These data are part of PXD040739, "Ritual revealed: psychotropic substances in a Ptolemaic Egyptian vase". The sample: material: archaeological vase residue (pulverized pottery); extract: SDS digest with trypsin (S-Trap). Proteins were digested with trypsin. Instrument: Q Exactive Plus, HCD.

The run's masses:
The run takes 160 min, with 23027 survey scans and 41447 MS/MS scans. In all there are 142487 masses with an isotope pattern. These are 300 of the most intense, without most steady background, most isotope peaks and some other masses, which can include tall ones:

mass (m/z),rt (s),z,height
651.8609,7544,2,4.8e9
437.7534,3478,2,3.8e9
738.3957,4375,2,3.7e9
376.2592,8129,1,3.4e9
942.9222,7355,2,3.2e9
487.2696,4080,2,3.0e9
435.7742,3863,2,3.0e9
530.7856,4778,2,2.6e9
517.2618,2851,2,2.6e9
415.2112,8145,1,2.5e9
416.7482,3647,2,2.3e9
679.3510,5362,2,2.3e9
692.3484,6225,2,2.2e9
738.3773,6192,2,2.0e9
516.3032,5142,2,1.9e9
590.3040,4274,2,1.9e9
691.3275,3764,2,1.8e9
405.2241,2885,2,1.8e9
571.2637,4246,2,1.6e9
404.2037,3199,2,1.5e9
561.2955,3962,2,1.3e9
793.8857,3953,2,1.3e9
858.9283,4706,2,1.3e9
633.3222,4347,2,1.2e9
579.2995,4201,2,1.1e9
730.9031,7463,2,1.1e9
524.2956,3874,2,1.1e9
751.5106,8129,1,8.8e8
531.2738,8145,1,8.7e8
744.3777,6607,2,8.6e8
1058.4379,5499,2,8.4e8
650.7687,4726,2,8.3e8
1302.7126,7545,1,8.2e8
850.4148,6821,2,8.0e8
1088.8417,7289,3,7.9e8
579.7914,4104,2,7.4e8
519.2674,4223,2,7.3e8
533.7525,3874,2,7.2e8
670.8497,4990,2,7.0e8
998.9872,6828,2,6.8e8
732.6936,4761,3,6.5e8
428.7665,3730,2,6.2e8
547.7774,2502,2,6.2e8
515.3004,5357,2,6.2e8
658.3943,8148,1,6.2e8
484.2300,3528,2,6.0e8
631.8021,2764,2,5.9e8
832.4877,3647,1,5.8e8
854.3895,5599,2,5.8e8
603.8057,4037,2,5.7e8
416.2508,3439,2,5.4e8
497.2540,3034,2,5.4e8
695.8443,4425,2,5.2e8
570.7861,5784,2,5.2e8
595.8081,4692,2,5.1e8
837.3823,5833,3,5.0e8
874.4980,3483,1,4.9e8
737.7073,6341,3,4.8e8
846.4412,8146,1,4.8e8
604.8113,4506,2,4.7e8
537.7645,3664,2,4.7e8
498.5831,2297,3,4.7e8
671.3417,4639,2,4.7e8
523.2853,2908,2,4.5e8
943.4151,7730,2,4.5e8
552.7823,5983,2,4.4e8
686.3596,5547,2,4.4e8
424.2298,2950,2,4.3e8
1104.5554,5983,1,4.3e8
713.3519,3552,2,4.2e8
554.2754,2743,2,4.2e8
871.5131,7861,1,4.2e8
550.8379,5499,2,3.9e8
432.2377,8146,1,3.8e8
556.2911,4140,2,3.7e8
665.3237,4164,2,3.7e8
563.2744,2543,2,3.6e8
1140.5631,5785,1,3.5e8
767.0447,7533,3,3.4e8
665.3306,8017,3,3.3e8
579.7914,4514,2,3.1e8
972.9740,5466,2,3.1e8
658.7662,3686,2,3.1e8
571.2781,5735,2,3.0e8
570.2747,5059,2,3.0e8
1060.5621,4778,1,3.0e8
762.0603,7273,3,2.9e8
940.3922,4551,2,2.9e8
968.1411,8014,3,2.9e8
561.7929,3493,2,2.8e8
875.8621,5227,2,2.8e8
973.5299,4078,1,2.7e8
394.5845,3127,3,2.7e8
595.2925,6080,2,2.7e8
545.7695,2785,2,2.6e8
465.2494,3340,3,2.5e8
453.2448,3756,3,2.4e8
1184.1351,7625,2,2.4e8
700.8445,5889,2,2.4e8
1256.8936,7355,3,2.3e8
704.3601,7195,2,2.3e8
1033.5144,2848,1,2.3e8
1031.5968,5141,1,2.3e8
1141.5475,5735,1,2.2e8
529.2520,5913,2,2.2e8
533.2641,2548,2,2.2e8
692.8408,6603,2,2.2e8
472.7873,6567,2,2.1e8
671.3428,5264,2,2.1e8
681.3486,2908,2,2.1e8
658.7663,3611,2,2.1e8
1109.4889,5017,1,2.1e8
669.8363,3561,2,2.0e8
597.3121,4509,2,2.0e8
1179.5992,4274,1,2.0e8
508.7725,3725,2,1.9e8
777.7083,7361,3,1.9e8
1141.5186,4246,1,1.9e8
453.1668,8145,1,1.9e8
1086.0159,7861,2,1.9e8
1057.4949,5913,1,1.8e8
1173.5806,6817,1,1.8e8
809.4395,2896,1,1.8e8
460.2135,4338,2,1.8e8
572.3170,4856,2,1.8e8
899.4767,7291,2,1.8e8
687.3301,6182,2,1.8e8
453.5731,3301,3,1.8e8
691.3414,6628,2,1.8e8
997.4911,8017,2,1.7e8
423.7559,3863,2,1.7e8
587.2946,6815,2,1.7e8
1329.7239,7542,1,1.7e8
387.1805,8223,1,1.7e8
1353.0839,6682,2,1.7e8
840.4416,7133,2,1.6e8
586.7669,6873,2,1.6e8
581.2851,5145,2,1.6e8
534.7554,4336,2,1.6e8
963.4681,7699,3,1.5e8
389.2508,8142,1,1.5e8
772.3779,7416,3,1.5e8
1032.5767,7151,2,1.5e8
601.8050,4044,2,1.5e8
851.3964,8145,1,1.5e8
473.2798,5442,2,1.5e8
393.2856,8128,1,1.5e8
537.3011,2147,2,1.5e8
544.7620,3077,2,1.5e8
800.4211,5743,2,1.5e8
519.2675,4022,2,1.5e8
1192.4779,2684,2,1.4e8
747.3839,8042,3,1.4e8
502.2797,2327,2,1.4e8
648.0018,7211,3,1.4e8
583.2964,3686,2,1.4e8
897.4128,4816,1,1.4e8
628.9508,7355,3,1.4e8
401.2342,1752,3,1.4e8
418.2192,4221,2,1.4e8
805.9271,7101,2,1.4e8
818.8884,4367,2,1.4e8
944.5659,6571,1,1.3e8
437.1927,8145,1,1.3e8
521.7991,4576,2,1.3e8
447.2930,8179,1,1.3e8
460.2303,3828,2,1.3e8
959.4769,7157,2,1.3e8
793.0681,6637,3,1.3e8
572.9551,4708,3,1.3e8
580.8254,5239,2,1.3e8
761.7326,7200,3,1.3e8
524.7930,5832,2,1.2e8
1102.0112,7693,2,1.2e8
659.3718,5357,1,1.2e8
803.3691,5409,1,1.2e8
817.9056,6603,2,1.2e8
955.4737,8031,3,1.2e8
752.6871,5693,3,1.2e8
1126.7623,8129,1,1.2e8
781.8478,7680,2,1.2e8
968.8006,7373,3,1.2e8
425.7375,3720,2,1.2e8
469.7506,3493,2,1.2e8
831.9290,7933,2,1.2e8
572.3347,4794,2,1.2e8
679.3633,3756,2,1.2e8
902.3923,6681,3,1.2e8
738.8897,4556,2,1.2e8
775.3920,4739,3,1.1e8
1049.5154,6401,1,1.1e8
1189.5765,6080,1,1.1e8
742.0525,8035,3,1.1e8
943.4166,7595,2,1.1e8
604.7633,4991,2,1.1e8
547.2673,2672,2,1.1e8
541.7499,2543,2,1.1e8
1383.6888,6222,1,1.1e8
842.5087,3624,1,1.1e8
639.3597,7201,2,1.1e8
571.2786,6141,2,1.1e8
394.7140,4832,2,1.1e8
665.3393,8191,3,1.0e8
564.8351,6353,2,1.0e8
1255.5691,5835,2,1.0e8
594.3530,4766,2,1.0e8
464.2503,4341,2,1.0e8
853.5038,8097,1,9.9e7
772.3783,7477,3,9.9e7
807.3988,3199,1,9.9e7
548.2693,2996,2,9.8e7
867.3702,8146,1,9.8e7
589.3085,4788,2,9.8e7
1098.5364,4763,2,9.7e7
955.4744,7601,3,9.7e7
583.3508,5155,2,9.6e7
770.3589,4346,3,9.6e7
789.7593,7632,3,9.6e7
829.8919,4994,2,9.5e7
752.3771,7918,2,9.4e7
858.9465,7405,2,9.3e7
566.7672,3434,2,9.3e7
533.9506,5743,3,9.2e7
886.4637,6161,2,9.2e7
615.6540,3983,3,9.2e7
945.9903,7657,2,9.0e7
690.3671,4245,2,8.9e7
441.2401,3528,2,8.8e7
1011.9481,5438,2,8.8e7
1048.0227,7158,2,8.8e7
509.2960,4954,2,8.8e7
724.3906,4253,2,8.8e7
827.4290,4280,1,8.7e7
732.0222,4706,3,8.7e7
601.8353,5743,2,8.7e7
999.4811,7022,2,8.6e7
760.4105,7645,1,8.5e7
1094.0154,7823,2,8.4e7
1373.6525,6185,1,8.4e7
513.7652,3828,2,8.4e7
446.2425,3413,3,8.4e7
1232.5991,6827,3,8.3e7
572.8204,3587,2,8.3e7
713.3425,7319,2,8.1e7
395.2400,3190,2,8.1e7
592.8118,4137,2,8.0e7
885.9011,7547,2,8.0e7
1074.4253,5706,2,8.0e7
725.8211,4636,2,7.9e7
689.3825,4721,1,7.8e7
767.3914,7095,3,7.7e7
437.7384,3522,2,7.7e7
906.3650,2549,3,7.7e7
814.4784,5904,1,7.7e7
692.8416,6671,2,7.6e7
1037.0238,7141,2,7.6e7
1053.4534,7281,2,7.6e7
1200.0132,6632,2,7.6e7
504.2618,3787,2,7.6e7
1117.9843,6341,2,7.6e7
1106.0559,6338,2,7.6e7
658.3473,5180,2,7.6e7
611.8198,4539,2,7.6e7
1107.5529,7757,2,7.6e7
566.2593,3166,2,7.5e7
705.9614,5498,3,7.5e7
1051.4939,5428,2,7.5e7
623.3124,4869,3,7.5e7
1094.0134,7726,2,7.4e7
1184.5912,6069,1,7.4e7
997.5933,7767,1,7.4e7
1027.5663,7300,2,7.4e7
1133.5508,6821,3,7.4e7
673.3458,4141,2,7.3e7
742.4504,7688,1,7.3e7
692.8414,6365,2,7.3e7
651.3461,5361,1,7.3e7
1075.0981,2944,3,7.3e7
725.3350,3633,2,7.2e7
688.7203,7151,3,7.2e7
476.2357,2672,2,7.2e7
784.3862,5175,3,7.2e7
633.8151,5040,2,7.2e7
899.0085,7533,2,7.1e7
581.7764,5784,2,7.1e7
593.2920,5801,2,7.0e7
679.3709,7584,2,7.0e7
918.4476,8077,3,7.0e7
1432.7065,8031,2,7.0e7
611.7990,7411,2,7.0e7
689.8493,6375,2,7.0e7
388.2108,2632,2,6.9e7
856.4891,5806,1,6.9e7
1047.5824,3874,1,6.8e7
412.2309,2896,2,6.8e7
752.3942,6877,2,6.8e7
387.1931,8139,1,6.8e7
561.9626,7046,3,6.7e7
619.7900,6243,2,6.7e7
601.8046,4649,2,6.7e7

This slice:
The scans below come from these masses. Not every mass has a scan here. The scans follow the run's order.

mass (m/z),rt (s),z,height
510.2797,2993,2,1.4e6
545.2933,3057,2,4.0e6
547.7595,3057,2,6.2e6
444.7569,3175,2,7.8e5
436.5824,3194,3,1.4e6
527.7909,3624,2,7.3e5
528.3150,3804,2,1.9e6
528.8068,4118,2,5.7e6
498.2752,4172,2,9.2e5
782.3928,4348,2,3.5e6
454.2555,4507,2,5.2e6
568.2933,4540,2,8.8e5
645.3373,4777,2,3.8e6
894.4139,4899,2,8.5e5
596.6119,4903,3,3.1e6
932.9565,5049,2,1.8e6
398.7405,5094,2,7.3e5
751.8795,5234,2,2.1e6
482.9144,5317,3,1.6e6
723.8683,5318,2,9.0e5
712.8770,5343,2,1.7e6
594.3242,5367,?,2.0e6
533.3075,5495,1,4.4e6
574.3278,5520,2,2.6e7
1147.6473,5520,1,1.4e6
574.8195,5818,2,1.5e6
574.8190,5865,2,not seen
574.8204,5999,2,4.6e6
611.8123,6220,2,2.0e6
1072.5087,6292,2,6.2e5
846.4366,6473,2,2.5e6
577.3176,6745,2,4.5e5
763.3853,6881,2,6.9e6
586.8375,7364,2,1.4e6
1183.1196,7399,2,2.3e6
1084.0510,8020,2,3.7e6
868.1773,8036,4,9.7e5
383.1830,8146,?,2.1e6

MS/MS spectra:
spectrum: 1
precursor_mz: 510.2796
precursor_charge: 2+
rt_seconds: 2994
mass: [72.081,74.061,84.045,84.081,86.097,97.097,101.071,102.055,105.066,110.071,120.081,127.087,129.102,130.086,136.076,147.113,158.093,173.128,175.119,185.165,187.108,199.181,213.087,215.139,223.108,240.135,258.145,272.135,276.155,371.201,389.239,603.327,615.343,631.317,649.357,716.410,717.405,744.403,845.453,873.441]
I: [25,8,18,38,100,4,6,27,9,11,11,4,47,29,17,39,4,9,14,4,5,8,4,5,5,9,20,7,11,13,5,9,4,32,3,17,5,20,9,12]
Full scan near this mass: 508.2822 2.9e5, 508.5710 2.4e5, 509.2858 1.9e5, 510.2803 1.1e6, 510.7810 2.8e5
Annotated peaks: 147.11 = y1 +K, 276.16 = y2 +Q[Deamidated], 389.24 = y3 +L, 649.36 = y5 +PY, 272.14 = b2 +RD, 371.20 = b3 +V, 631.32 = b5 +PY, 744.40 = b6 +L, 873.44 = b7 +Q[Deamidated], 129.10 = y1-H2O, 130.09 = y1-NH3, 258.15 = y2-H2O, 603.33 = a5, 716.41 = a6, 845.45 = a7, 72.08 = immonium V, 84.08 = immonium K-NH3, 86.10 = immonium L/I, 136.08 = immonium Y
Possible peptides:
1. RDVPYLQ[Deamidated]K (99%)

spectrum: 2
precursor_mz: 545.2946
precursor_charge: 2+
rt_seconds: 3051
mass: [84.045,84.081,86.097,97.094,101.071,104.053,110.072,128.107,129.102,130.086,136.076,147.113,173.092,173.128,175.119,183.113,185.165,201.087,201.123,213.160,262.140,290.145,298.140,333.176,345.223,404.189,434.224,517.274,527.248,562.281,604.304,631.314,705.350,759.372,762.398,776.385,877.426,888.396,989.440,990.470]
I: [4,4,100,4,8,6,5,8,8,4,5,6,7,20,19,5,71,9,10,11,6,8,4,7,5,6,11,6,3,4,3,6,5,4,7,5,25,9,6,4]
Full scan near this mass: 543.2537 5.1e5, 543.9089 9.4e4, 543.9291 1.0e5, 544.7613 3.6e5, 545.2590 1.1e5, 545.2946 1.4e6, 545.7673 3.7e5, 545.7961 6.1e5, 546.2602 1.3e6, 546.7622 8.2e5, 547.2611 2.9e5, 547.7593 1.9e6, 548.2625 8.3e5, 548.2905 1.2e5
Annotated peaks: 147.11 = y1 +K, 262.14 = y2 +D, 333.18 = y3 +A, 434.22 = y4 +T, 562.28 = y5 +Q, 762.40 = y7 +SL, 877.43 = y8 +D, 213.16 = b2 +VI, 129.10 = y1-H2O, 130.09 = y1-NH3, 185.17 = a2, 173.09 = int. TA, 173.13 = int. SL-CO, 183.11 = int. SL-H2O, 201.12 = int. SL, 84.05 = immonium Q-NH3, 84.08 = immonium K-NH3, 86.10 = immonium L/I, 101.07 = immonium Q
Possible peptides:
1. VIDSLQTADK (99%)

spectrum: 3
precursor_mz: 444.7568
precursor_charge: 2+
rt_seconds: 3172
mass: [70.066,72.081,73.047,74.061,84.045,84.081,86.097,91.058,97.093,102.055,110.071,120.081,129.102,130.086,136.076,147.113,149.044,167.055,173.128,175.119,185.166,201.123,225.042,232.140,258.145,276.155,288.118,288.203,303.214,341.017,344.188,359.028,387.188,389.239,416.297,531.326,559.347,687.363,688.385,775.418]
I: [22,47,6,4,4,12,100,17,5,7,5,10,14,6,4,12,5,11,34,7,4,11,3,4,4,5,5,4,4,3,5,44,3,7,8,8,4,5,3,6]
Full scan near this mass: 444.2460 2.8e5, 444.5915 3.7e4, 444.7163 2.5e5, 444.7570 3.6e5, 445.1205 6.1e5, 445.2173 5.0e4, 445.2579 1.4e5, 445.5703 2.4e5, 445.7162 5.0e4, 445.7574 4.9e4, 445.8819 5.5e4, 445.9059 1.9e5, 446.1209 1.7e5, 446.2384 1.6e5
Annotated peaks: 147.11 = y1 +K, 276.16 = y2 +E, 389.24 = y3 +L, 559.35 = y5 +AV, 688.39 = y6 +E, 775.42 = y7 +S, 201.12 = b2 +LS, 129.10 = y1-H2O, 130.09 = y1-NH3, 258.15 = y2-H2O, 173.13 = a2, 288.12 = int. SEA, 387.19 = int. SEAV, 72.08 = immonium V, 84.05 = immonium E-H2O, 84.08 = immonium K-NH3, 86.10 = immonium L/I, 102.06 = immonium E
Possible peptides:
1. LSEAVLEK (99%)

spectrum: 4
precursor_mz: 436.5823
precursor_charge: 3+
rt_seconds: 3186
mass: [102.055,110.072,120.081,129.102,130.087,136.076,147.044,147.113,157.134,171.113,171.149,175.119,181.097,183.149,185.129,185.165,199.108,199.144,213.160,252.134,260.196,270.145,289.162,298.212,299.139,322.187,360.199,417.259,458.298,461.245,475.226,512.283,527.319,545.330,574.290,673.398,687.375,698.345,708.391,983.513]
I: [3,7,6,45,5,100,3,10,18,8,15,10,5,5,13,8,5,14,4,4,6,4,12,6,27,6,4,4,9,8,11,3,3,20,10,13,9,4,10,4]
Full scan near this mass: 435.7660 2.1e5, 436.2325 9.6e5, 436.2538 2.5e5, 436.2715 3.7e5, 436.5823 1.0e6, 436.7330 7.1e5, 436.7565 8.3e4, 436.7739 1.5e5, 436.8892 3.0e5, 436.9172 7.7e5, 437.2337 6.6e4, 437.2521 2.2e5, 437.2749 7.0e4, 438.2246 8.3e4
Annotated peaks: 147.11 = y1 +K, 512.28 = y4 +HVE, 698.35 = y6 +AD, 983.51 = y9 +TAL, 129.10 = y1-H2O, 130.09 = y1-NH3, 102.06 = immonium E, 110.07 = immonium H
Possible peptides:
1. KVPTALADHVEK (90%)

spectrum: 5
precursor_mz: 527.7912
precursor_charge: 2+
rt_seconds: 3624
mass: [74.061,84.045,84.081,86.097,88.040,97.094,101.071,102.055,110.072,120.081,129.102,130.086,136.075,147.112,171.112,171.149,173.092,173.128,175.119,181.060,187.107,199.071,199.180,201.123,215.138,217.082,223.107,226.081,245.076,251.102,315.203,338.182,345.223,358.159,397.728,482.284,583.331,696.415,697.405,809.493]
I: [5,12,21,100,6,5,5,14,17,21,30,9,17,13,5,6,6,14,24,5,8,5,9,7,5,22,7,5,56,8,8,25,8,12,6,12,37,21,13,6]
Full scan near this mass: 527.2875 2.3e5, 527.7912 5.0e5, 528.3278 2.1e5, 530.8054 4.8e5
Annotated peaks: 175.12 = y1 +R, 345.22 = y3 +GL, 482.28 = y4 +H, 583.33 = y5 +T, 696.42 = y6 +I, 809.49 = y7 +L, 245.08 = b2 +DE, 358.16 = b3 +L, 88.04 = a1, 217.08 = a2, 171.11 = int. GL, 215.14 = int. IT, 74.06 = immonium T, 84.05 = immonium E-H2O, 86.10 = immonium L/I, 102.06 = immonium E, 110.07 = immonium H
Possible peptides:
1. DELITHGLR selected as M+1 (99%)

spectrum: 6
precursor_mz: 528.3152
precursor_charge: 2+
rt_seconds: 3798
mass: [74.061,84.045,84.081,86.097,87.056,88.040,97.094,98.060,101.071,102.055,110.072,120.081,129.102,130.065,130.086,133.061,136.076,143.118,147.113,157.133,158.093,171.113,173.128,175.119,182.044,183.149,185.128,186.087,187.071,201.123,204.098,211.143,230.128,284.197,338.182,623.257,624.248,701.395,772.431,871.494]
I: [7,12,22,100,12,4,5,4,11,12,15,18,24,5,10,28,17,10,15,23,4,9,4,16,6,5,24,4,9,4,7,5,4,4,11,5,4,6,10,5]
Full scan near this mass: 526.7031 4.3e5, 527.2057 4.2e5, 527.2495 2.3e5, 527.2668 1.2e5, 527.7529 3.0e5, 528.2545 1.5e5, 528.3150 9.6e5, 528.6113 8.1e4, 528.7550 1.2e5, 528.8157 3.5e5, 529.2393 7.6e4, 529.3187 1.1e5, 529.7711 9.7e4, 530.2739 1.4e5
Annotated peaks: 147.11 = y1 +K, 701.40 = y6, 772.43 = y7 +A, 871.49 = y8 +V, 185.13 = b2 +IA, 284.20 = b3 +V, 129.10 = y1-H2O, 130.09 = y1-NH3, 157.13 = a2, 84.08 = immonium K-NH3, 86.10 = immonium L/I, 87.06 = immonium N
Possible peptides:
1. IAVANNLNVK (90%)

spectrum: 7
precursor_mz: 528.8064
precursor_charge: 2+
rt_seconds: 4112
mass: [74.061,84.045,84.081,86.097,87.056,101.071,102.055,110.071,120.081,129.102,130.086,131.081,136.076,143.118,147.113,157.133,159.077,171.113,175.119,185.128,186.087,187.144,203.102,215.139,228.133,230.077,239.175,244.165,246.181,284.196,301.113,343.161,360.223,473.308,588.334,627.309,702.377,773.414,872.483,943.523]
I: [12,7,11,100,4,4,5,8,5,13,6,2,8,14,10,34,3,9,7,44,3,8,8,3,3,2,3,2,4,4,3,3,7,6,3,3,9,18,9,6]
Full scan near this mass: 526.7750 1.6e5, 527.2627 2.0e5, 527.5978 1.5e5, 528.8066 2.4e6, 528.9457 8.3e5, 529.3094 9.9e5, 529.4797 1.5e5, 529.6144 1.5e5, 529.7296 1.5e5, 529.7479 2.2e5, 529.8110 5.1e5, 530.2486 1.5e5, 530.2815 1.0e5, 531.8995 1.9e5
Relative to scan 6, the neutral mass is about 0.98 Da heavier. Recurring here: that scan's b2, b3 and y1. Shifted by that mass: scan 6's y6 to 702.38, y7 to 773.41, y8 to 872.48.
Annotated peaks: 147.11 = y1 +K, 246.18 = y2 +V, 360.22 = y3 +N, 473.31 = y4 +L, 588.33 = y5 +N[Deamidated], 702.38 = y6 +N, 773.41 = y7 +A, 872.48 = y8 +V, 943.52 = y9 +A, 185.13 = b2 +IA, 284.20 = b3 +V, 129.10 = y1-H2O, 130.09 = y1-NH3, 157.13 = a2, 143.12 = int. AV-CO, 171.11 = int. AV, 186.09 = int. AN, 228.13 = int. LN, 230.08 = int. NN[Deamidated], 301.11 = int. ANN[Deamidated], 343.16 = int. NN[Deamidated]L, 84.08 = immonium K-NH3, 86.10 = immonium L/I, 87.06 = immonium N
Possible peptides:
1. IAVANN[Deamidated]LNVK (95%)

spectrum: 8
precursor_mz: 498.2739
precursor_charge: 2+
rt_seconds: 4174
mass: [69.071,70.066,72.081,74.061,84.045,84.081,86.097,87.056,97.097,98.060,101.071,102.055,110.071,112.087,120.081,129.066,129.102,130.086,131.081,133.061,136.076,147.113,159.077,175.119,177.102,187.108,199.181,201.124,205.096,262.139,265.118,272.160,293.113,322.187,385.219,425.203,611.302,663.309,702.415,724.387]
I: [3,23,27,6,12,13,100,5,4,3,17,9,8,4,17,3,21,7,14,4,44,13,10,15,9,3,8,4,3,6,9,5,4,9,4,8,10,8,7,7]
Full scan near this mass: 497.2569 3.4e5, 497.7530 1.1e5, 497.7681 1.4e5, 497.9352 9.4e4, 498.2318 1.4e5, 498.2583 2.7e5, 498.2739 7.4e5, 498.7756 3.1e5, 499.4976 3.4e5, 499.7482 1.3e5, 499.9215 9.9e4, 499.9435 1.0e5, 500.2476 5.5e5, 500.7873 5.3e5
Annotated peaks: 147.11 = y1 +K, 262.14 = y2 +D, 425.20 = y3 +Y, 611.30 = y5 +SV, 724.39 = y6 +L, 159.08 = b2 +SA, 272.16 = b3 +I, 129.10 = y1-H2O, 130.09 = y1-NH3, 131.08 = a2, 187.11 = int. SV, 201.12 = int. LS, 72.08 = immonium V, 84.08 = immonium K-NH3, 86.10 = immonium L/I, 136.08 = immonium Y
Possible peptides:
1. SAILSVYDK (99%)

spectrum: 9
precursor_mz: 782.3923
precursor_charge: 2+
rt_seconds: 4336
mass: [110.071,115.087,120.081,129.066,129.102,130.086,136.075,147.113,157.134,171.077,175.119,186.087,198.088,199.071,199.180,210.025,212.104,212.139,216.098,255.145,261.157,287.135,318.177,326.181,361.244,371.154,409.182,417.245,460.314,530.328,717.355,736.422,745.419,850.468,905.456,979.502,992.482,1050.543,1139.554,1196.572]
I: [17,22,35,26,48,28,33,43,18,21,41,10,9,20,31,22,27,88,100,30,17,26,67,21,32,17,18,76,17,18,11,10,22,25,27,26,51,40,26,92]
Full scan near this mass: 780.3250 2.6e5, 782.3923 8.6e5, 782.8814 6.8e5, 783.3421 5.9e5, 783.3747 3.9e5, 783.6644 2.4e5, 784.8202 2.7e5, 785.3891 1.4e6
Annotated peaks: 147.11 = y1 +K, 261.16 = y3 +GG, 318.18 = y4 +G, 417.25 = y5 +V, 530.33 = y6 +I, 745.42 = y9 +GSA, 905.46 = y10 +C[Carbamidomethyl], 992.48 = y11 +S, 1139.55 = y12 +F, 1196.57 = y13 +G, 212.10 = b3 +GGP, 129.10 = y1-H2O, 130.09 = y1-NH3, 198.09 = int. GSA-H2O, 216.10 = int. GSA, 120.08 = immonium F
Possible peptides:
1. GGPRGFSC[Carbamidomethyl]GSAIVGGGK (99%)

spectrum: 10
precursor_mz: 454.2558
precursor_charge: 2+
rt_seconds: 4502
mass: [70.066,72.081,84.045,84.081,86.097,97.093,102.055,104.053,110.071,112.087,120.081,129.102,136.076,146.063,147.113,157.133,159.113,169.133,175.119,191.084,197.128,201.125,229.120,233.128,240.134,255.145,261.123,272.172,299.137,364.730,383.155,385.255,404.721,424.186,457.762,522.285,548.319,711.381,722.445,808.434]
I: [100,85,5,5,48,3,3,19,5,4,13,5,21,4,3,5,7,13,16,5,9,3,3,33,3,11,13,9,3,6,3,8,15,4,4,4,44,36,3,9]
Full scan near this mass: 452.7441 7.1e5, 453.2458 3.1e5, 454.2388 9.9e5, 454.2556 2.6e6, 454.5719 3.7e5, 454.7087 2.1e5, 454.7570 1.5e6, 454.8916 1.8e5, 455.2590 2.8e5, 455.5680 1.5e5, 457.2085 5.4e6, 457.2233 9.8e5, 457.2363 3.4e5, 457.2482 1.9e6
Annotated peaks: 175.12 = y1 +R, 272.17 = y2 +P, 385.26 = y3 +L, 548.32 = y4 +Y, 711.38 = y5 +Y, 808.43 = y6 +P, 404.72 = y6++, 197.13 = b2 +VP, 255.15 = y2-NH3, 169.13 = a2, 233.13 = int. PY-CO, 261.12 = int. PY, 424.19 = int. PYY, 70.07 = immonium P, 72.08 = immonium V, 86.10 = immonium L/I, 112.09 = immonium R-NH3, 136.08 = immonium Y
Possible peptides:
1. VPYYLPR (99%)

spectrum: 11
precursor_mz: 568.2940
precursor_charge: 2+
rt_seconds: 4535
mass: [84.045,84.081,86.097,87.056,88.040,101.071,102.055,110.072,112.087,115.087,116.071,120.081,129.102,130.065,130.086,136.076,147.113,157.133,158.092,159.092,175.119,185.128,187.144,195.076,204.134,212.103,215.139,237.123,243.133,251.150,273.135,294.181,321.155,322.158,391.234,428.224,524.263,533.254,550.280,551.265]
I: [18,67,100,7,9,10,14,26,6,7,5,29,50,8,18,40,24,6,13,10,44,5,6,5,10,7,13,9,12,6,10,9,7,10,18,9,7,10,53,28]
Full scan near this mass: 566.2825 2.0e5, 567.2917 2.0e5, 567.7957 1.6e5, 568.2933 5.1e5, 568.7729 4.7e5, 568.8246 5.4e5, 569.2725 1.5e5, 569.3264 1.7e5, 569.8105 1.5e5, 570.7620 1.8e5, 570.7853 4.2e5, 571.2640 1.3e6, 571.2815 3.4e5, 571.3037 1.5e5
Annotated peaks: 147.11 = y1 +K, 294.18 = y2 +F, 391.23 = y3 +P, 129.10 = y1-H2O, 130.09 = y1-NH3, 84.05 = immonium E-H2O, 84.08 = immonium K-NH3, 88.04 = immonium D, 102.06 = immonium E, 120.08 = immonium F, 159.09 = immonium W
Possible peptides:
1. KDVESWPFK (90%)

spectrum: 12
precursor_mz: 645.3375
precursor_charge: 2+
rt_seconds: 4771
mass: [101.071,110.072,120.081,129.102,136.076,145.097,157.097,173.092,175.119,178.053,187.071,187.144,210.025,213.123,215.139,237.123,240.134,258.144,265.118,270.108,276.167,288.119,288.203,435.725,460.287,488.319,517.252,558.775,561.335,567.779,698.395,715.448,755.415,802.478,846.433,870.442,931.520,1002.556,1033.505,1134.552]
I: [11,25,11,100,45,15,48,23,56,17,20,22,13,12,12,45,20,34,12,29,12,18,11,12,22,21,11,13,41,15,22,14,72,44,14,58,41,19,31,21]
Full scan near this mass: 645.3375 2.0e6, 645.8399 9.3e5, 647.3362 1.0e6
Annotated peaks: 175.12 = y1 +R, 288.20 = y2 +I, 715.45 = y6, 802.48 = y7 +S, 931.52 = y8 +E, 1002.56 = y9 +A, 187.07 = b2 +AD, 288.12 = b3 +T, 270.11 = b3-H2O
Possible peptides:
1. ADTAESSLNIIR (99%)

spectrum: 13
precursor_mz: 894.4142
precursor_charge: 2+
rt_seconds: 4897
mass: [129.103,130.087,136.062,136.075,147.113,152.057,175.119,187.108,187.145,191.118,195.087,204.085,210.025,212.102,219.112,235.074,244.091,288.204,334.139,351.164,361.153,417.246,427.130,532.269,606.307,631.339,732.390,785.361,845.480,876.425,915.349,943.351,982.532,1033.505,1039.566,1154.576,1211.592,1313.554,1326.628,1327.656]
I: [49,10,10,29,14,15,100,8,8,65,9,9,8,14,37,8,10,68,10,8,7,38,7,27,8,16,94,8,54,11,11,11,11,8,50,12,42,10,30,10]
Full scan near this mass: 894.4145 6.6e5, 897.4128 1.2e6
Annotated peaks: 175.12 = y1 +R, 288.20 = y2 +L, 417.25 = y3 +E, 532.27 = y4 +D, 631.34 = y5 +V, 732.39 = y6 +T, 845.48 = y7 +I, 982.53 = y8 +H, 1039.57 = y9 +G, 1154.58 = y10 +D, 1211.59 = y11 +G, 606.31 = y11++, 1326.63 = y12 +D, 785.36 = y14++ +DQ, 219.11 = b2 +AF, 334.14 = b3 +D, 943.35 = b9, 191.12 = a2, 195.09 = int. GH, 244.09 = int. DQ
Possible peptides:
1. AFDQDGDGHITVDELR (99%)

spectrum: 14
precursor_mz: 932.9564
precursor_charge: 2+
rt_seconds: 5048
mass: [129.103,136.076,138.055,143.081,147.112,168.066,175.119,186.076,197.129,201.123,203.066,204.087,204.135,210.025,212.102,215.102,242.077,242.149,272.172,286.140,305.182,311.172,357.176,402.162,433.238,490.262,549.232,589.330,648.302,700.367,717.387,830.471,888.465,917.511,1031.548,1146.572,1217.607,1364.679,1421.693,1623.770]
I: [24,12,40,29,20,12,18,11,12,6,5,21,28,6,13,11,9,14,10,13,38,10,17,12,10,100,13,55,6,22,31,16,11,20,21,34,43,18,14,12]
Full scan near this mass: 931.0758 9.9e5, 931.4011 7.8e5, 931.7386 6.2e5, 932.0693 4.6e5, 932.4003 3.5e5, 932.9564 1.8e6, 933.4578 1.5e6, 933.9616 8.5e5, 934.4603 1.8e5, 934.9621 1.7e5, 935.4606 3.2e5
Annotated peaks: 147.11 = y1 +K, 204.14 = y2 +G, 305.18 = y3 +T, 433.24 = y4 +Q, 490.26 = y5 +G, 589.33 = y6 +V, 717.39 = y7 +Q, 830.47 = y8 +L, 917.51 = y9 +S, 1031.55 = y10 +N, 1146.57 = y11 +D, 1217.61 = y12 +A, 1364.68 = y13 +F, 1421.69 = y14 +G, 1623.77 = y16 +DS, 143.08 = b2 +AA, 242.15 = b3 +V, 357.18 = b4 +D, 648.30 = b7 +SGF, 129.10 = y1-H2O, 700.37 = y7-NH3, 201.12 = int. SL, 203.07 = int. DS, 215.10 = int. VD, 286.14 = int. AVD
Possible peptides:
1. AAVDSGFADNSLQVGQTGK (99%)

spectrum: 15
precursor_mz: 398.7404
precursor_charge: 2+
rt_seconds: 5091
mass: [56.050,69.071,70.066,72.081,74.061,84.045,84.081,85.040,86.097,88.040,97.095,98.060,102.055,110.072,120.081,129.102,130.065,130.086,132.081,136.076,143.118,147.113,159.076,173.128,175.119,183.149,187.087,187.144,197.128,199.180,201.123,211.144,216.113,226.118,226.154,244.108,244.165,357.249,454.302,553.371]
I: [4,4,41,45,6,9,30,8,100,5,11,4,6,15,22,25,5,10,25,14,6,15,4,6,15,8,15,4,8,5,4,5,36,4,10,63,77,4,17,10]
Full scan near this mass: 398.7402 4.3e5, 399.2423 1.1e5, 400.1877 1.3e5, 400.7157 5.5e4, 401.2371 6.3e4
Annotated peaks: 147.11 = y1 +K, 244.17 = y2 +P, 357.25 = y3 +L, 454.30 = y4 +P, 553.37 = y5 +V, 244.11 = b2 +GW, 129.10 = y1-H2O, 130.09 = y1-NH3, 226.15 = y2-H2O, 216.11 = a2, 183.15 = int. PL-CO, 197.13 = int. VP, 211.14 = int. PL, 70.07 = immonium P, 72.08 = immonium V, 84.08 = immonium K-NH3, 86.10 = immonium L/I
Possible peptides:
1. GWVPLPK (98%)

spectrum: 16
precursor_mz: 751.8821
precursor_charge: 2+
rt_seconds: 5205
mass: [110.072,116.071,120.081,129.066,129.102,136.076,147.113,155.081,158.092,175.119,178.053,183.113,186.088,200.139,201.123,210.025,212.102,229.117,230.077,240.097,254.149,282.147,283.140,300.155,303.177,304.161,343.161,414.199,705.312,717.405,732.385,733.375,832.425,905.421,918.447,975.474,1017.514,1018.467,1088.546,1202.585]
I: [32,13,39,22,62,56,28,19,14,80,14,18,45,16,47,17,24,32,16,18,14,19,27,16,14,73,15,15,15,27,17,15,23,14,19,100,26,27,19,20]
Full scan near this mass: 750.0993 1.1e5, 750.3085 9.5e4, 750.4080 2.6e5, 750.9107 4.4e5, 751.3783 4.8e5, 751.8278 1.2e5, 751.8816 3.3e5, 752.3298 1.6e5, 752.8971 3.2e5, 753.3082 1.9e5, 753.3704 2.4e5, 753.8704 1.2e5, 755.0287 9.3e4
Annotated peaks: 175.12 = y1 +R, 304.16 = y2 +E, 732.39 = y6, 918.45 = y8 +GE, 975.47 = y9 +G, 1088.55 = y10 +I, 1202.59 = y11 +N, 229.12 = b2 +EV, 300.16 = b3 +A, 414.20 = b4 +N, 158.09 = y1-NH3, 282.15 = b3-H2O, 201.12 = a2, 186.09 = int. AN
Possible peptides:
1. EVANIGGELTVDER selected as M+1 (99%)

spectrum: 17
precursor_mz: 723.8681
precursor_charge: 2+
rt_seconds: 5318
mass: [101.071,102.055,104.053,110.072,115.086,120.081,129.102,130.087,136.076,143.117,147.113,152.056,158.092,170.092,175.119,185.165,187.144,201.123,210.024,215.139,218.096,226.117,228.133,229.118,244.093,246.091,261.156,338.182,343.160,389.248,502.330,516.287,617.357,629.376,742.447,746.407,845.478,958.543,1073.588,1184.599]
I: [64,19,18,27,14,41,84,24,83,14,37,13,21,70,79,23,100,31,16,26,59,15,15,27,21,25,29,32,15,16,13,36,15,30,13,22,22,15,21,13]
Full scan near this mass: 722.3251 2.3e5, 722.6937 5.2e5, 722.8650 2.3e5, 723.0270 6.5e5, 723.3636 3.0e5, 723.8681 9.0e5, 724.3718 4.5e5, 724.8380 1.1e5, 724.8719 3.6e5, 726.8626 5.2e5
Annotated peaks: 147.11 = y1 +K, 261.16 = y2 +N, 389.25 = y3 +K, 502.33 = y4 +L, 617.36 = y5 +D, 746.41 = y6 +E, 845.48 = y7 +V, 958.54 = y8 +L, 1073.59 = y9 +D, 246.09 = b2 +NM, 129.10 = y1-H2O, 130.09 = y1-NH3, 1184.60 = y10-NH3, 218.10 = a2, 101.07 = immonium Q, 102.06 = immonium E, 104.05 = immonium M
Possible peptides:
1. NMQDLVEDLKNK (99%)

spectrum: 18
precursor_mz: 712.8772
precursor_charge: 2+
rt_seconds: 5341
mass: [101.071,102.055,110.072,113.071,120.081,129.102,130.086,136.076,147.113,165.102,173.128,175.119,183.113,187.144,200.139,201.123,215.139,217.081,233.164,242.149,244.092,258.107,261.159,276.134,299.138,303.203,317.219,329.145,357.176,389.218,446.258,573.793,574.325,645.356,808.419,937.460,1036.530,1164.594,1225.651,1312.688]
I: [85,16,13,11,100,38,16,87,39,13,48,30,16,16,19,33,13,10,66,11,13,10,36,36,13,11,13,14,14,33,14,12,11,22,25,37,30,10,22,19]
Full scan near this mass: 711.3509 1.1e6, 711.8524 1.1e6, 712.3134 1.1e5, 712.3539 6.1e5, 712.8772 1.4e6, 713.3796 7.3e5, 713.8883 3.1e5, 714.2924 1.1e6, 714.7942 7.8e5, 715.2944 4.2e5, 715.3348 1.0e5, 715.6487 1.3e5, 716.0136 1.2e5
Annotated peaks: 147.11 = y1 +K, 317.22 = y3 +AV, 446.26 = y4 +E, 574.33 = y5 +Q, 645.36 = y6 +A, 808.42 = y7 +Y, 937.46 = y8 +E, 1036.53 = y9 +V, 1164.59 = y10 +Q, 261.16 = b2 +IF, 389.22 = b3 +Q, 129.10 = y1-H2O, 130.09 = y1-NH3, 573.79 = y10-H2O++, 233.16 = a2, 258.11 = int. QE, 276.13 = int. FQ, 329.15 = int. AQE, 357.18 = int. QVE, 101.07 = immonium Q, 102.06 = immonium E, 120.08 = immonium F, 136.08 = immonium Y
Possible peptides:
1. IFQVEYAQEAVK (75%)
2. LFQVEYAQEAVK (20%)

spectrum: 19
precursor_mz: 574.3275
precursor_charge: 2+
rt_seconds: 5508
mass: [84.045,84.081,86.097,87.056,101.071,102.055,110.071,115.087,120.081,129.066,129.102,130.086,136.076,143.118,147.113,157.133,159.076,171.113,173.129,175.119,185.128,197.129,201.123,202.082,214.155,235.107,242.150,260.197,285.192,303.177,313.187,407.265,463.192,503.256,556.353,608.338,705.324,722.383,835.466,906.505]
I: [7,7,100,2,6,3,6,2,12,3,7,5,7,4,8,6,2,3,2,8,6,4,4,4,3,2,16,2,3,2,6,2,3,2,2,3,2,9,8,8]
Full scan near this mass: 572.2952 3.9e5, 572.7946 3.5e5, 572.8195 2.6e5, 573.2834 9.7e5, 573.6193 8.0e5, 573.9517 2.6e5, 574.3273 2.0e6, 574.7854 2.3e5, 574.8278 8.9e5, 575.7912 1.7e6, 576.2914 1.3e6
Annotated peaks: 147.11 = y1 +K, 260.20 = y2 +I, 407.27 = y3 +F, 608.34 = y5 +SN, 722.38 = y6 +N, 835.47 = y7 +L, 906.51 = y8 +A, 129.07 = b2 +AG, 242.15 = b3 +I, 313.19 = b4 +A, 129.10 = y1-H2O, 130.09 = y1-NH3, 101.07 = a2, 214.16 = a3, 285.19 = a4, 143.12 = int. GI-CO, 157.13 = int. IA-CO, 171.11 = int. GI, 185.13 = int. IA, 202.08 = int. NS, 463.19 = int. NSNF, 84.08 = immonium K-NH3, 86.10 = immonium L/I, 87.06 = immonium N, 120.08 = immonium F
Possible peptides:
1. AGIALNSNFIK (99%)

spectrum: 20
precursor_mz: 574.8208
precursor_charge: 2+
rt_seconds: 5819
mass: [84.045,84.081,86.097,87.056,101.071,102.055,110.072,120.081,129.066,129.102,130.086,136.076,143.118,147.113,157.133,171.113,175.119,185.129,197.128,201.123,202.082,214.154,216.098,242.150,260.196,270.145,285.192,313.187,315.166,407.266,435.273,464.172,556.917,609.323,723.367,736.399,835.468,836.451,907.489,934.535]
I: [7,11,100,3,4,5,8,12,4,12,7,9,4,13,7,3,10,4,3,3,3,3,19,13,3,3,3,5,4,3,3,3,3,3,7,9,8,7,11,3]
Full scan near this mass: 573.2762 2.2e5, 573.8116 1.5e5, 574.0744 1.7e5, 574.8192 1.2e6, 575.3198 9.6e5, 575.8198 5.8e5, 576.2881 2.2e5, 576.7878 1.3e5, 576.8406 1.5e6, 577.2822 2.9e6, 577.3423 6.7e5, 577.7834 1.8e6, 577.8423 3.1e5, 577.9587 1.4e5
Compared with scan 19, this peptide measures about 0.99 Da heavier. The peaks in common include that scan's b2, b3, b4, y1, y2 and y3. Moved by the same mass: scan 19's y5 to 609.32, y6 to 723.37, y7 to 836.45, y8 to 907.49.
Annotated peaks: 147.11 = y1 +K, 260.20 = y2 +I, 407.27 = y3 +F, 609.32 = y5 +SN[Deamidated], 723.37 = y6 +N, 836.45 = y7 +L, 907.49 = y8 +A, 129.07 = b2 +AG, 242.15 = b3 +I, 313.19 = b4 +A, 129.10 = y1-H2O, 130.09 = y1-NH3, 101.07 = a2, 214.15 = a3, 285.19 = a4, 143.12 = int. GI-CO, 157.13 = int. IA-CO, 171.11 = int. GI, 185.13 = int. IA, 202.08 = int. NS, 315.17 = int. LNS, 84.08 = immonium K-NH3, 86.10 = immonium L/I, 87.06 = immonium N, 120.08 = immonium F
Possible peptides:
1. AGIALNSN[Deamidated]FIK (90%)
2. AGIALN[Deamidated]SNFIK (5%)

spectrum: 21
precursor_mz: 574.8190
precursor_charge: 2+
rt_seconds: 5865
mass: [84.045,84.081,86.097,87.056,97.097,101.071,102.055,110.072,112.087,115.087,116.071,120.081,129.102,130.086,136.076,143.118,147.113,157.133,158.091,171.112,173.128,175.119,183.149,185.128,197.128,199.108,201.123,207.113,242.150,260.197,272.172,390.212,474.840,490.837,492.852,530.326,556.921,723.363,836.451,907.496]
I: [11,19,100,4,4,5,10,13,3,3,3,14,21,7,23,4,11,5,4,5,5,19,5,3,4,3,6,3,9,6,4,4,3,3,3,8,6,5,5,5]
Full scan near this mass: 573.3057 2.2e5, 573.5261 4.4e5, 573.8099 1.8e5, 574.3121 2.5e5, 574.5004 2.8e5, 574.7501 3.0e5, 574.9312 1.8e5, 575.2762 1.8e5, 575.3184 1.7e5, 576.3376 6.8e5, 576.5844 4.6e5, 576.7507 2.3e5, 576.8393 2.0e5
Same precursor as scan 20. A modification may sit on another residue here, which would move the fragments between the two sites. The peaks in common include that scan's b3, y1, y2, y6, y7 and y8.
Annotated peaks: 147.11 = y1 +K, 260.20 = y2 +I, 723.36 = y6, 836.45 = y7 +L, 907.50 = y8 +A, 242.15 = b3 +AGI, 129.10 = y1-H2O, 130.09 = y1-NH3, 101.07 = a2, 143.12 = int. GI-CO, 157.13 = int. IA-CO, 171.11 = int. GI, 185.13 = int. IA, 84.08 = immonium K-NH3, 86.10 = immonium L/I, 87.06 = immonium N, 120.08 = immonium F
Possible peptides:
1. AGIALN[Deamidated]SNFIK (55%)
2. AGIALNSN[Deamidated]FIK (40%)

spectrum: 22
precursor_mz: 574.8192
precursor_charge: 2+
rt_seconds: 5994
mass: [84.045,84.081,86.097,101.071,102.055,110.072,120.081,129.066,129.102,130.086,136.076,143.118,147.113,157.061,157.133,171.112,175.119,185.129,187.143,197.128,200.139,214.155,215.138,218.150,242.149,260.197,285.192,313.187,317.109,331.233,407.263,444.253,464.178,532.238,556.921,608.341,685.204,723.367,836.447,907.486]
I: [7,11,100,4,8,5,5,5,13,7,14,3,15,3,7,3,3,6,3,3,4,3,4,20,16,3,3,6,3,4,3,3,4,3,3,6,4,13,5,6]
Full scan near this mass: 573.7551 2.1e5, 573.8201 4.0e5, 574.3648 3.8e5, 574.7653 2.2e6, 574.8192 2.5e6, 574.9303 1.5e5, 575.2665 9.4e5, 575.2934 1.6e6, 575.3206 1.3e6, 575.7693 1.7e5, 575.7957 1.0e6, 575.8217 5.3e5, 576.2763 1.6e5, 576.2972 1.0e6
Same precursor as scan 20, but 3 min later. A modification may sit on another residue here, which would move the fragments between the two sites. The peaks in common include scan 20's b3, b4, y1, y2, y3, y6, y7 and y8.
Annotated peaks: 147.11 = y1 +K, 260.20 = y2 +I, 407.26 = y3 +F, 608.34 = y5 +SN, 723.37 = y6 +N[Deamidated], 836.45 = y7 +L, 907.49 = y8 +A, 129.07 = b2 +AG, 242.15 = b3 +I, 313.19 = b4 +A, 129.10 = y1-H2O, 130.09 = y1-NH3, 101.07 = a2, 214.16 = a3, 285.19 = a4, 143.12 = int. GI-CO, 157.13 = int. IA-CO, 171.11 = int. GI, 185.13 = int. IA, 317.11 = int. N[Deamidated]SN, 464.18 = int. N[Deamidated]SNF, 84.08 = immonium K-NH3, 86.10 = immonium L/I, 120.08 = immonium F
Possible peptides:
1. AGIALN[Deamidated]SNFIK (95%)

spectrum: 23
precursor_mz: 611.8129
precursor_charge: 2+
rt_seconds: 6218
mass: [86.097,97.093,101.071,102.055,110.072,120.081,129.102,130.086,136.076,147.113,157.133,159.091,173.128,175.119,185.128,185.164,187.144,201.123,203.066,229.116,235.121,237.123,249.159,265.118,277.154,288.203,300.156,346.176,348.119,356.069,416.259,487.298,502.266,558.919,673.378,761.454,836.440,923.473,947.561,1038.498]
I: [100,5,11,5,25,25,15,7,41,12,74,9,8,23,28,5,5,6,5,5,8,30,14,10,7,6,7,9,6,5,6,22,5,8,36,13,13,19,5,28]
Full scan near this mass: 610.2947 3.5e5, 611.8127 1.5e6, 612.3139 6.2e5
Annotated peaks: 175.12 = y1 +R, 288.20 = y2 +L, 416.26 = y3 +Q, 487.30 = y4 +A, 673.38 = y5 +W, 836.44 = y6 +Y, 923.47 = y7 +S, 1038.50 = y8 +D, 185.13 = b2 +AL, 300.16 = b3 +D, 157.13 = a2, 201.12 = int. LD-CO, 203.07 = int. DS, 229.12 = int. LD, 86.10 = immonium L/I, 101.07 = immonium Q, 136.08 = immonium Y, 159.09 = immonium W
Possible peptides:
1. ALDSYWAQLR (99%)

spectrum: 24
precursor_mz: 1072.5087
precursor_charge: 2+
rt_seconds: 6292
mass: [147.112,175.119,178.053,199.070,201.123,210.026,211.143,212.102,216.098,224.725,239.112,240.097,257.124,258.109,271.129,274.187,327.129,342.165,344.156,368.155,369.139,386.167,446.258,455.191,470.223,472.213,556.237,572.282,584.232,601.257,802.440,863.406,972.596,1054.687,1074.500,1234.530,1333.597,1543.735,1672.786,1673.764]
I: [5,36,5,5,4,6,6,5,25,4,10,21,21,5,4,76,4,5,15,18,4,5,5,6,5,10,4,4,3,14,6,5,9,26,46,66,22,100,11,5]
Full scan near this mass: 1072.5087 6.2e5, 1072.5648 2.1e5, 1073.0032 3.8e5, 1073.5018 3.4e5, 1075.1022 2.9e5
Annotated peaks: 175.12 = y1 +R, 572.28 = y4 +SYF, 863.41 = y6 +YQ, 1074.50 = y8 +PN, 1234.53 = y9 +C[Carbamidomethyl], 1333.60 = y10 +V, 1543.74 = y12 +PL, 1672.79 = y13 +E, 216.10 = b2 +SQ, 344.16 = b3 +Q, 472.21 = b4 +Q, 601.26 = b5 +E, 199.07 = b2-NH3, 327.13 = b3-NH3, 455.19 = b4-NH3, 584.23 = b5-NH3, 211.14 = int. PL, 212.10 = int. PN, 240.10 = int. QE-H2O, 257.12 = int. QQ, 258.11 = int. QE, 368.16 = int. QQE-H2O, 386.17 = int. QQE
Possible peptides:
1. SQQQEPLVC[Carbamidomethyl]PNYQSYFR (90%)

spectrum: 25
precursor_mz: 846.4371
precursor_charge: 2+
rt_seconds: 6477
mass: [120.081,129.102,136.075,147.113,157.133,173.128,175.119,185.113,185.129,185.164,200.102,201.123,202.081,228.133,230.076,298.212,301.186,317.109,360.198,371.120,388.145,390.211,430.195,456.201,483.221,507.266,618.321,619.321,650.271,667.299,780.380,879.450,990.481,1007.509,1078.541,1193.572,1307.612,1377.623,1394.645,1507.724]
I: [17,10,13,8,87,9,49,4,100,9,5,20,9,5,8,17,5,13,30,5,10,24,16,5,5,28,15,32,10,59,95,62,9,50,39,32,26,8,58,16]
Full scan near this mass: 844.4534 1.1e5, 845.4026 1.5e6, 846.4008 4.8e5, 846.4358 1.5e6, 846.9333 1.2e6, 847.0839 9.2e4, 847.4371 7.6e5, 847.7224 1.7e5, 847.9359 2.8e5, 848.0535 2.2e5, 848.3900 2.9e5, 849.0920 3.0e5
Annotated peaks: 175.12 = y1 +R, 360.20 = y3 +GQ, 507.27 = y4 +F, 667.30 = y5 +C[Carbamidomethyl], 780.38 = y6 +L, 879.45 = y7 +V, 1007.51 = y8 +Q, 1078.54 = y9 +A, 1193.57 = y10 +D, 1307.61 = y11 +N, 1394.65 = y12 +S, 1507.72 = y13 +L, 185.13 = b2 +AI, 298.21 = b3 +L, 650.27 = y5-NH3, 990.48 = y8-NH3, 1377.62 = y12-NH3, 157.13 = a2, 173.13 = int. LS-CO, 200.10 = int. AQ, 201.12 = int. LS, 202.08 = int. SN, 228.13 = int. QV, 230.08 = int. ND, 317.11 = int. SND, 388.15 = int. SNDA, 430.20 = int. LSND, 120.08 = immonium F
Possible peptides:
1. AILSNDAQVLC[Carbamidomethyl]FGQR (90%)

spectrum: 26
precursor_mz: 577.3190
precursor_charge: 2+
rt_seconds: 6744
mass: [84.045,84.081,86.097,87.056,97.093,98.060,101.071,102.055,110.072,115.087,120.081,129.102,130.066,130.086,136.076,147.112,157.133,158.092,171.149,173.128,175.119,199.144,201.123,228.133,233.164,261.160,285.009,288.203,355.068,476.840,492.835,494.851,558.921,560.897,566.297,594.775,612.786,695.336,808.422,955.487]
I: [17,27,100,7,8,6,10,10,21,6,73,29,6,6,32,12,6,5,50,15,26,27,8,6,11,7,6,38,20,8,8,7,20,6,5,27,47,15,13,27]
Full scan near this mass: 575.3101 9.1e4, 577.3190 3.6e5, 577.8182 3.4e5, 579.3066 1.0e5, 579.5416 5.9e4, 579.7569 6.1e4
Annotated peaks: 175.12 = y1 +R, 288.20 = y2 +L, 566.30 = y4 +YD, 695.34 = y5 +E, 808.42 = y6 +I, 955.49 = y7 +F, 199.14 = b2 +VV, 158.09 = y1-NH3, 171.15 = a2, 233.16 = int. FI-CO, 261.16 = int. FI, 84.05 = immonium E-H2O, 86.10 = immonium L/I, 102.06 = immonium E, 120.08 = immonium F, 136.08 = immonium Y
Possible peptides:
1. VVFIEYDLR (99%)

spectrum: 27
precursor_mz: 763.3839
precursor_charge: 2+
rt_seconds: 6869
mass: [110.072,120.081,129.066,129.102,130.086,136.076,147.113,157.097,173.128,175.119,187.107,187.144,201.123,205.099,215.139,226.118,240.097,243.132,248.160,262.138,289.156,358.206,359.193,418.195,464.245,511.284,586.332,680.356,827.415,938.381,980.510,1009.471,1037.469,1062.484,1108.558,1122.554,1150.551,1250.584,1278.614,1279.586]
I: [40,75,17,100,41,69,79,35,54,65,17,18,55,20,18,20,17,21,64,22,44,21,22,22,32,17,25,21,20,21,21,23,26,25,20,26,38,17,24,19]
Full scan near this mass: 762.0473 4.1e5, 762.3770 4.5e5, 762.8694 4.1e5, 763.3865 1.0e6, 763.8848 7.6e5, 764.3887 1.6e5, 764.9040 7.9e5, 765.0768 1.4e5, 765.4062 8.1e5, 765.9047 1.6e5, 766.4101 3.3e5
Annotated peaks: 147.11 = y1 +K, 248.16 = y2 +T, 980.51 = y8, 1108.56 = y9 +Q, 289.16 = b2 +[Formyl]-FL, 418.20 = b3 +E, 1278.61 = b10, 129.10 = y1-H2O, 130.09 = y1-NH3, 359.19 = y3-H2O, 120.08 = immonium F
Possible peptides:
1. [Formyl]-FLEQQSKM[Oxidation]LETK (35%)

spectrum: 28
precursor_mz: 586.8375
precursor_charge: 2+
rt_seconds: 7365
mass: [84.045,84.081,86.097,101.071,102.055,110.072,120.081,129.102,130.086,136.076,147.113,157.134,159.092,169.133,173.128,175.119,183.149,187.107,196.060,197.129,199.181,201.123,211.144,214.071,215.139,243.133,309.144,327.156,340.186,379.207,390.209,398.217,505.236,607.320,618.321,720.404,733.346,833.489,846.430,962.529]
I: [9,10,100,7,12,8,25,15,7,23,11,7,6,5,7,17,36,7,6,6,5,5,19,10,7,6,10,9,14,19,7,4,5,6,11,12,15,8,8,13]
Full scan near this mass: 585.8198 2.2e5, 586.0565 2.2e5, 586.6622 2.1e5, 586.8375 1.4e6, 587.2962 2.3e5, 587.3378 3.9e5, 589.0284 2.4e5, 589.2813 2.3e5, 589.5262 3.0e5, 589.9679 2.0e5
Annotated peaks: 175.12 = y1 +R, 607.32 = y5, 720.40 = y6 +L, 833.49 = y7 +I, 962.53 = y8 +E, 211.14 = b2 +PL, 340.19 = b3 +E, 183.15 = a2, 215.14 = int. LE-CO, 243.13 = int. LE, 84.05 = immonium E-H2O, 86.10 = immonium L/I, 102.06 = immonium E, 120.08 = immonium F
Possible peptides:
1. PLEILVDAFR (99%)

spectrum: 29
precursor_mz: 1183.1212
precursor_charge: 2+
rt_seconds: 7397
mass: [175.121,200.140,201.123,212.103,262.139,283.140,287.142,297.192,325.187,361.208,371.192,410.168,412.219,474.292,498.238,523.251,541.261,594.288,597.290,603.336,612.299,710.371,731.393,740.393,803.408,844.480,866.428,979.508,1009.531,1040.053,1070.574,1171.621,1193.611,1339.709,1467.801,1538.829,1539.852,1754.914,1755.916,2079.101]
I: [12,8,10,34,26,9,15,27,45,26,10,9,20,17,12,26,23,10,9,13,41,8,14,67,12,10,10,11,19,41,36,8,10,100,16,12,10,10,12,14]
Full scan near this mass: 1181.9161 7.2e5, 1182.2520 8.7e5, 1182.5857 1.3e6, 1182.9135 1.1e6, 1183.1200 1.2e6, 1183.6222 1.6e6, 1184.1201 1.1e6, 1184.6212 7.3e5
Annotated peaks: 262.14 = y2 +DK, 361.21 = y3 +V, 474.29 = y4 +I, 603.34 = y5 +E, 731.39 = y6 +Q, 844.48 = y7 +I, 1070.57 = y9 +PE, 1171.62 = y10 +T, 1339.71 = y12 +PA, 1467.80 = y13 +K, 1538.83 = y14 +A, 1754.91 = y16 +SE, 2079.10 = y20, 1040.05 = y20++, 287.14 = b2 +[Acetyl]-MI, 498.24 = b5 +PGG, 200.14 = int. AK, 201.12 = int. LS, 212.10 = int. PGG, 297.19 = int. AKP, 325.19 = int. IPGG, 371.19 = int. EIQ, 412.22 = int. PGGLS, 541.26 = int. PGGLSE, 597.29 = int. PEIQE, 710.37 = int. PEIQEI, 1755.92 = y16 isotope
Possible peptides:
1. [Acetyl]-MIPGGLSEAKPATPEIQEIVDK (99%)

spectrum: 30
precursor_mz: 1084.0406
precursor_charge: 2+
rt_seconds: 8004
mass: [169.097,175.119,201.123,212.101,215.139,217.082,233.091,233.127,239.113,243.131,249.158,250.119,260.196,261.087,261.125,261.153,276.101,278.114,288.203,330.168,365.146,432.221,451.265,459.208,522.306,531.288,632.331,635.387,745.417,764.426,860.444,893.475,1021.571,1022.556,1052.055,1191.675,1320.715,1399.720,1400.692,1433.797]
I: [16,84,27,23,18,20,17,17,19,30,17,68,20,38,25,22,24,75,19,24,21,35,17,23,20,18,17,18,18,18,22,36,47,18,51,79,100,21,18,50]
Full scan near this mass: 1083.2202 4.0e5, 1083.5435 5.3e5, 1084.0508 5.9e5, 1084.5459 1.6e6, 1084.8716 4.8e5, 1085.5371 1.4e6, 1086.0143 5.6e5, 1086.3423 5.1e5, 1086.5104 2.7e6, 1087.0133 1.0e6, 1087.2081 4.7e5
Annotated peaks: -
Possible peptides: no confident match

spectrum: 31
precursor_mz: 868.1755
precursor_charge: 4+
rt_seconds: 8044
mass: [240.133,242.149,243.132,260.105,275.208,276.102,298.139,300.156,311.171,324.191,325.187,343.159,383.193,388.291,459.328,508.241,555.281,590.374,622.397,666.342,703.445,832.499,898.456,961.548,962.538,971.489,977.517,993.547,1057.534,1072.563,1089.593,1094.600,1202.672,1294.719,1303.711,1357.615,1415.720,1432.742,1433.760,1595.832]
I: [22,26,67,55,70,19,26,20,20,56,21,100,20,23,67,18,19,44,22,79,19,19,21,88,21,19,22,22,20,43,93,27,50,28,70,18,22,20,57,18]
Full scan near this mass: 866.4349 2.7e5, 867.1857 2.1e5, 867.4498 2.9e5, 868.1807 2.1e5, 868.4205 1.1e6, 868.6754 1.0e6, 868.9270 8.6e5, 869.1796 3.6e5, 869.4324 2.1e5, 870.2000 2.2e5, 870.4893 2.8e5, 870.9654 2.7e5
Annotated peaks: 275.21 = y2 +KK, 388.29 = y3 +L, 459.33 = y4 +A, 590.37 = y5 +M, 703.45 = y6 +L, 832.50 = y7 +E, 961.55 = y8 +E, 1089.59 = y9 +Q, 1202.67 = y10 +L, 1303.71 = y11 +T, 1595.83 = y13 +YE, 324.19 = b3 +[Gln->pyro-Glu]-QVL, 666.34 = b6 +DNL, 1357.62 = b12, 1072.56 = y9-NH3, 1415.72 = y12-NH3, 242.15 = int. LQ, 243.13 = int. LE, 276.10 = int. M[Oxidation]Q, 343.16 = int. LDN
Possible peptides:
1. [Gln->pyro-Glu]-QVLDNLTMEKSDLEM[Oxidation]QYETLQEELMALKK (70%)
2. [Gln->pyro-Glu]-QVLDNLTM[Oxidation]EKSDLEMQYETLQEELMALKK (25%)

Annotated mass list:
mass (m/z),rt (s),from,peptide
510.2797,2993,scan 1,RDVPYLQ[Deamidated]K
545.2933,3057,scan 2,VIDSLQTADK
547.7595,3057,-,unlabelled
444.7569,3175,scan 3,LSEAVLEK
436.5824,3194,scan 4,KVPTALADHVEK
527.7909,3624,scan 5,DELITHGLR selected as M+1
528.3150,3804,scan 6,IAVANNLNVK
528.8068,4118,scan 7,IAVANN[Deamidated]LNVK
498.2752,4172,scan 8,SAILSVYDK
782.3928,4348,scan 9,GGPRGFSC[Carbamidomethyl]GSAIVGGGK
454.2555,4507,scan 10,VPYYLPR
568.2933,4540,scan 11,KDVESWPFK
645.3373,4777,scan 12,ADTAESSLNIIR
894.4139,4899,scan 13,AFDQDGDGHITVDELR
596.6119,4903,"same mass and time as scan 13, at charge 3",AFDQDGDGHITVDELR
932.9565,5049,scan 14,AAVDSGFADNSLQVGQTGK
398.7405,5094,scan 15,GWVPLPK
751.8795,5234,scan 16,EVANIGGELTVDER selected as M+1
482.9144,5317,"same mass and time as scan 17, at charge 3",NMQDLVEDLKNK
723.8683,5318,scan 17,NMQDLVEDLKNK
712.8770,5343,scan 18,IFQVEYAQEAVK (I or L uncertain)
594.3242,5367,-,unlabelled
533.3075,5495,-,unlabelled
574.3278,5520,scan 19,AGIALNSNFIK
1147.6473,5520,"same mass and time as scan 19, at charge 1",AGIALNSNFIK
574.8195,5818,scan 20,AGIALNSN[Deamidated]FIK (site uncertain)
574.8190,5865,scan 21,AGIALN[Deamidated]SNFIK (site uncertain)
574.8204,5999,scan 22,AGIALN[Deamidated]SNFIK
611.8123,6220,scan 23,ALDSYWAQLR
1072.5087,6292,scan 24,SQQQEPLVC[Carbamidomethyl]PNYQSYFR
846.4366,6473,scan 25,AILSNDAQVLC[Carbamidomethyl]FGQR
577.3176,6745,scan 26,VVFIEYDLR
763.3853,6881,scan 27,[Formyl]-FLEQQSKM[Oxidation]LETK (only a guess)
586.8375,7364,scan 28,PLEILVDAFR
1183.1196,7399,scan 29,[Acetyl]-MIPGGLSEAKPATPEIQEIVDK
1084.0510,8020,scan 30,unlabelled
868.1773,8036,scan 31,[Gln->pyro-Glu]-QVLDNLTMEKSDLEM[Oxidation]QYETLQEELMALKK (site uncertain)
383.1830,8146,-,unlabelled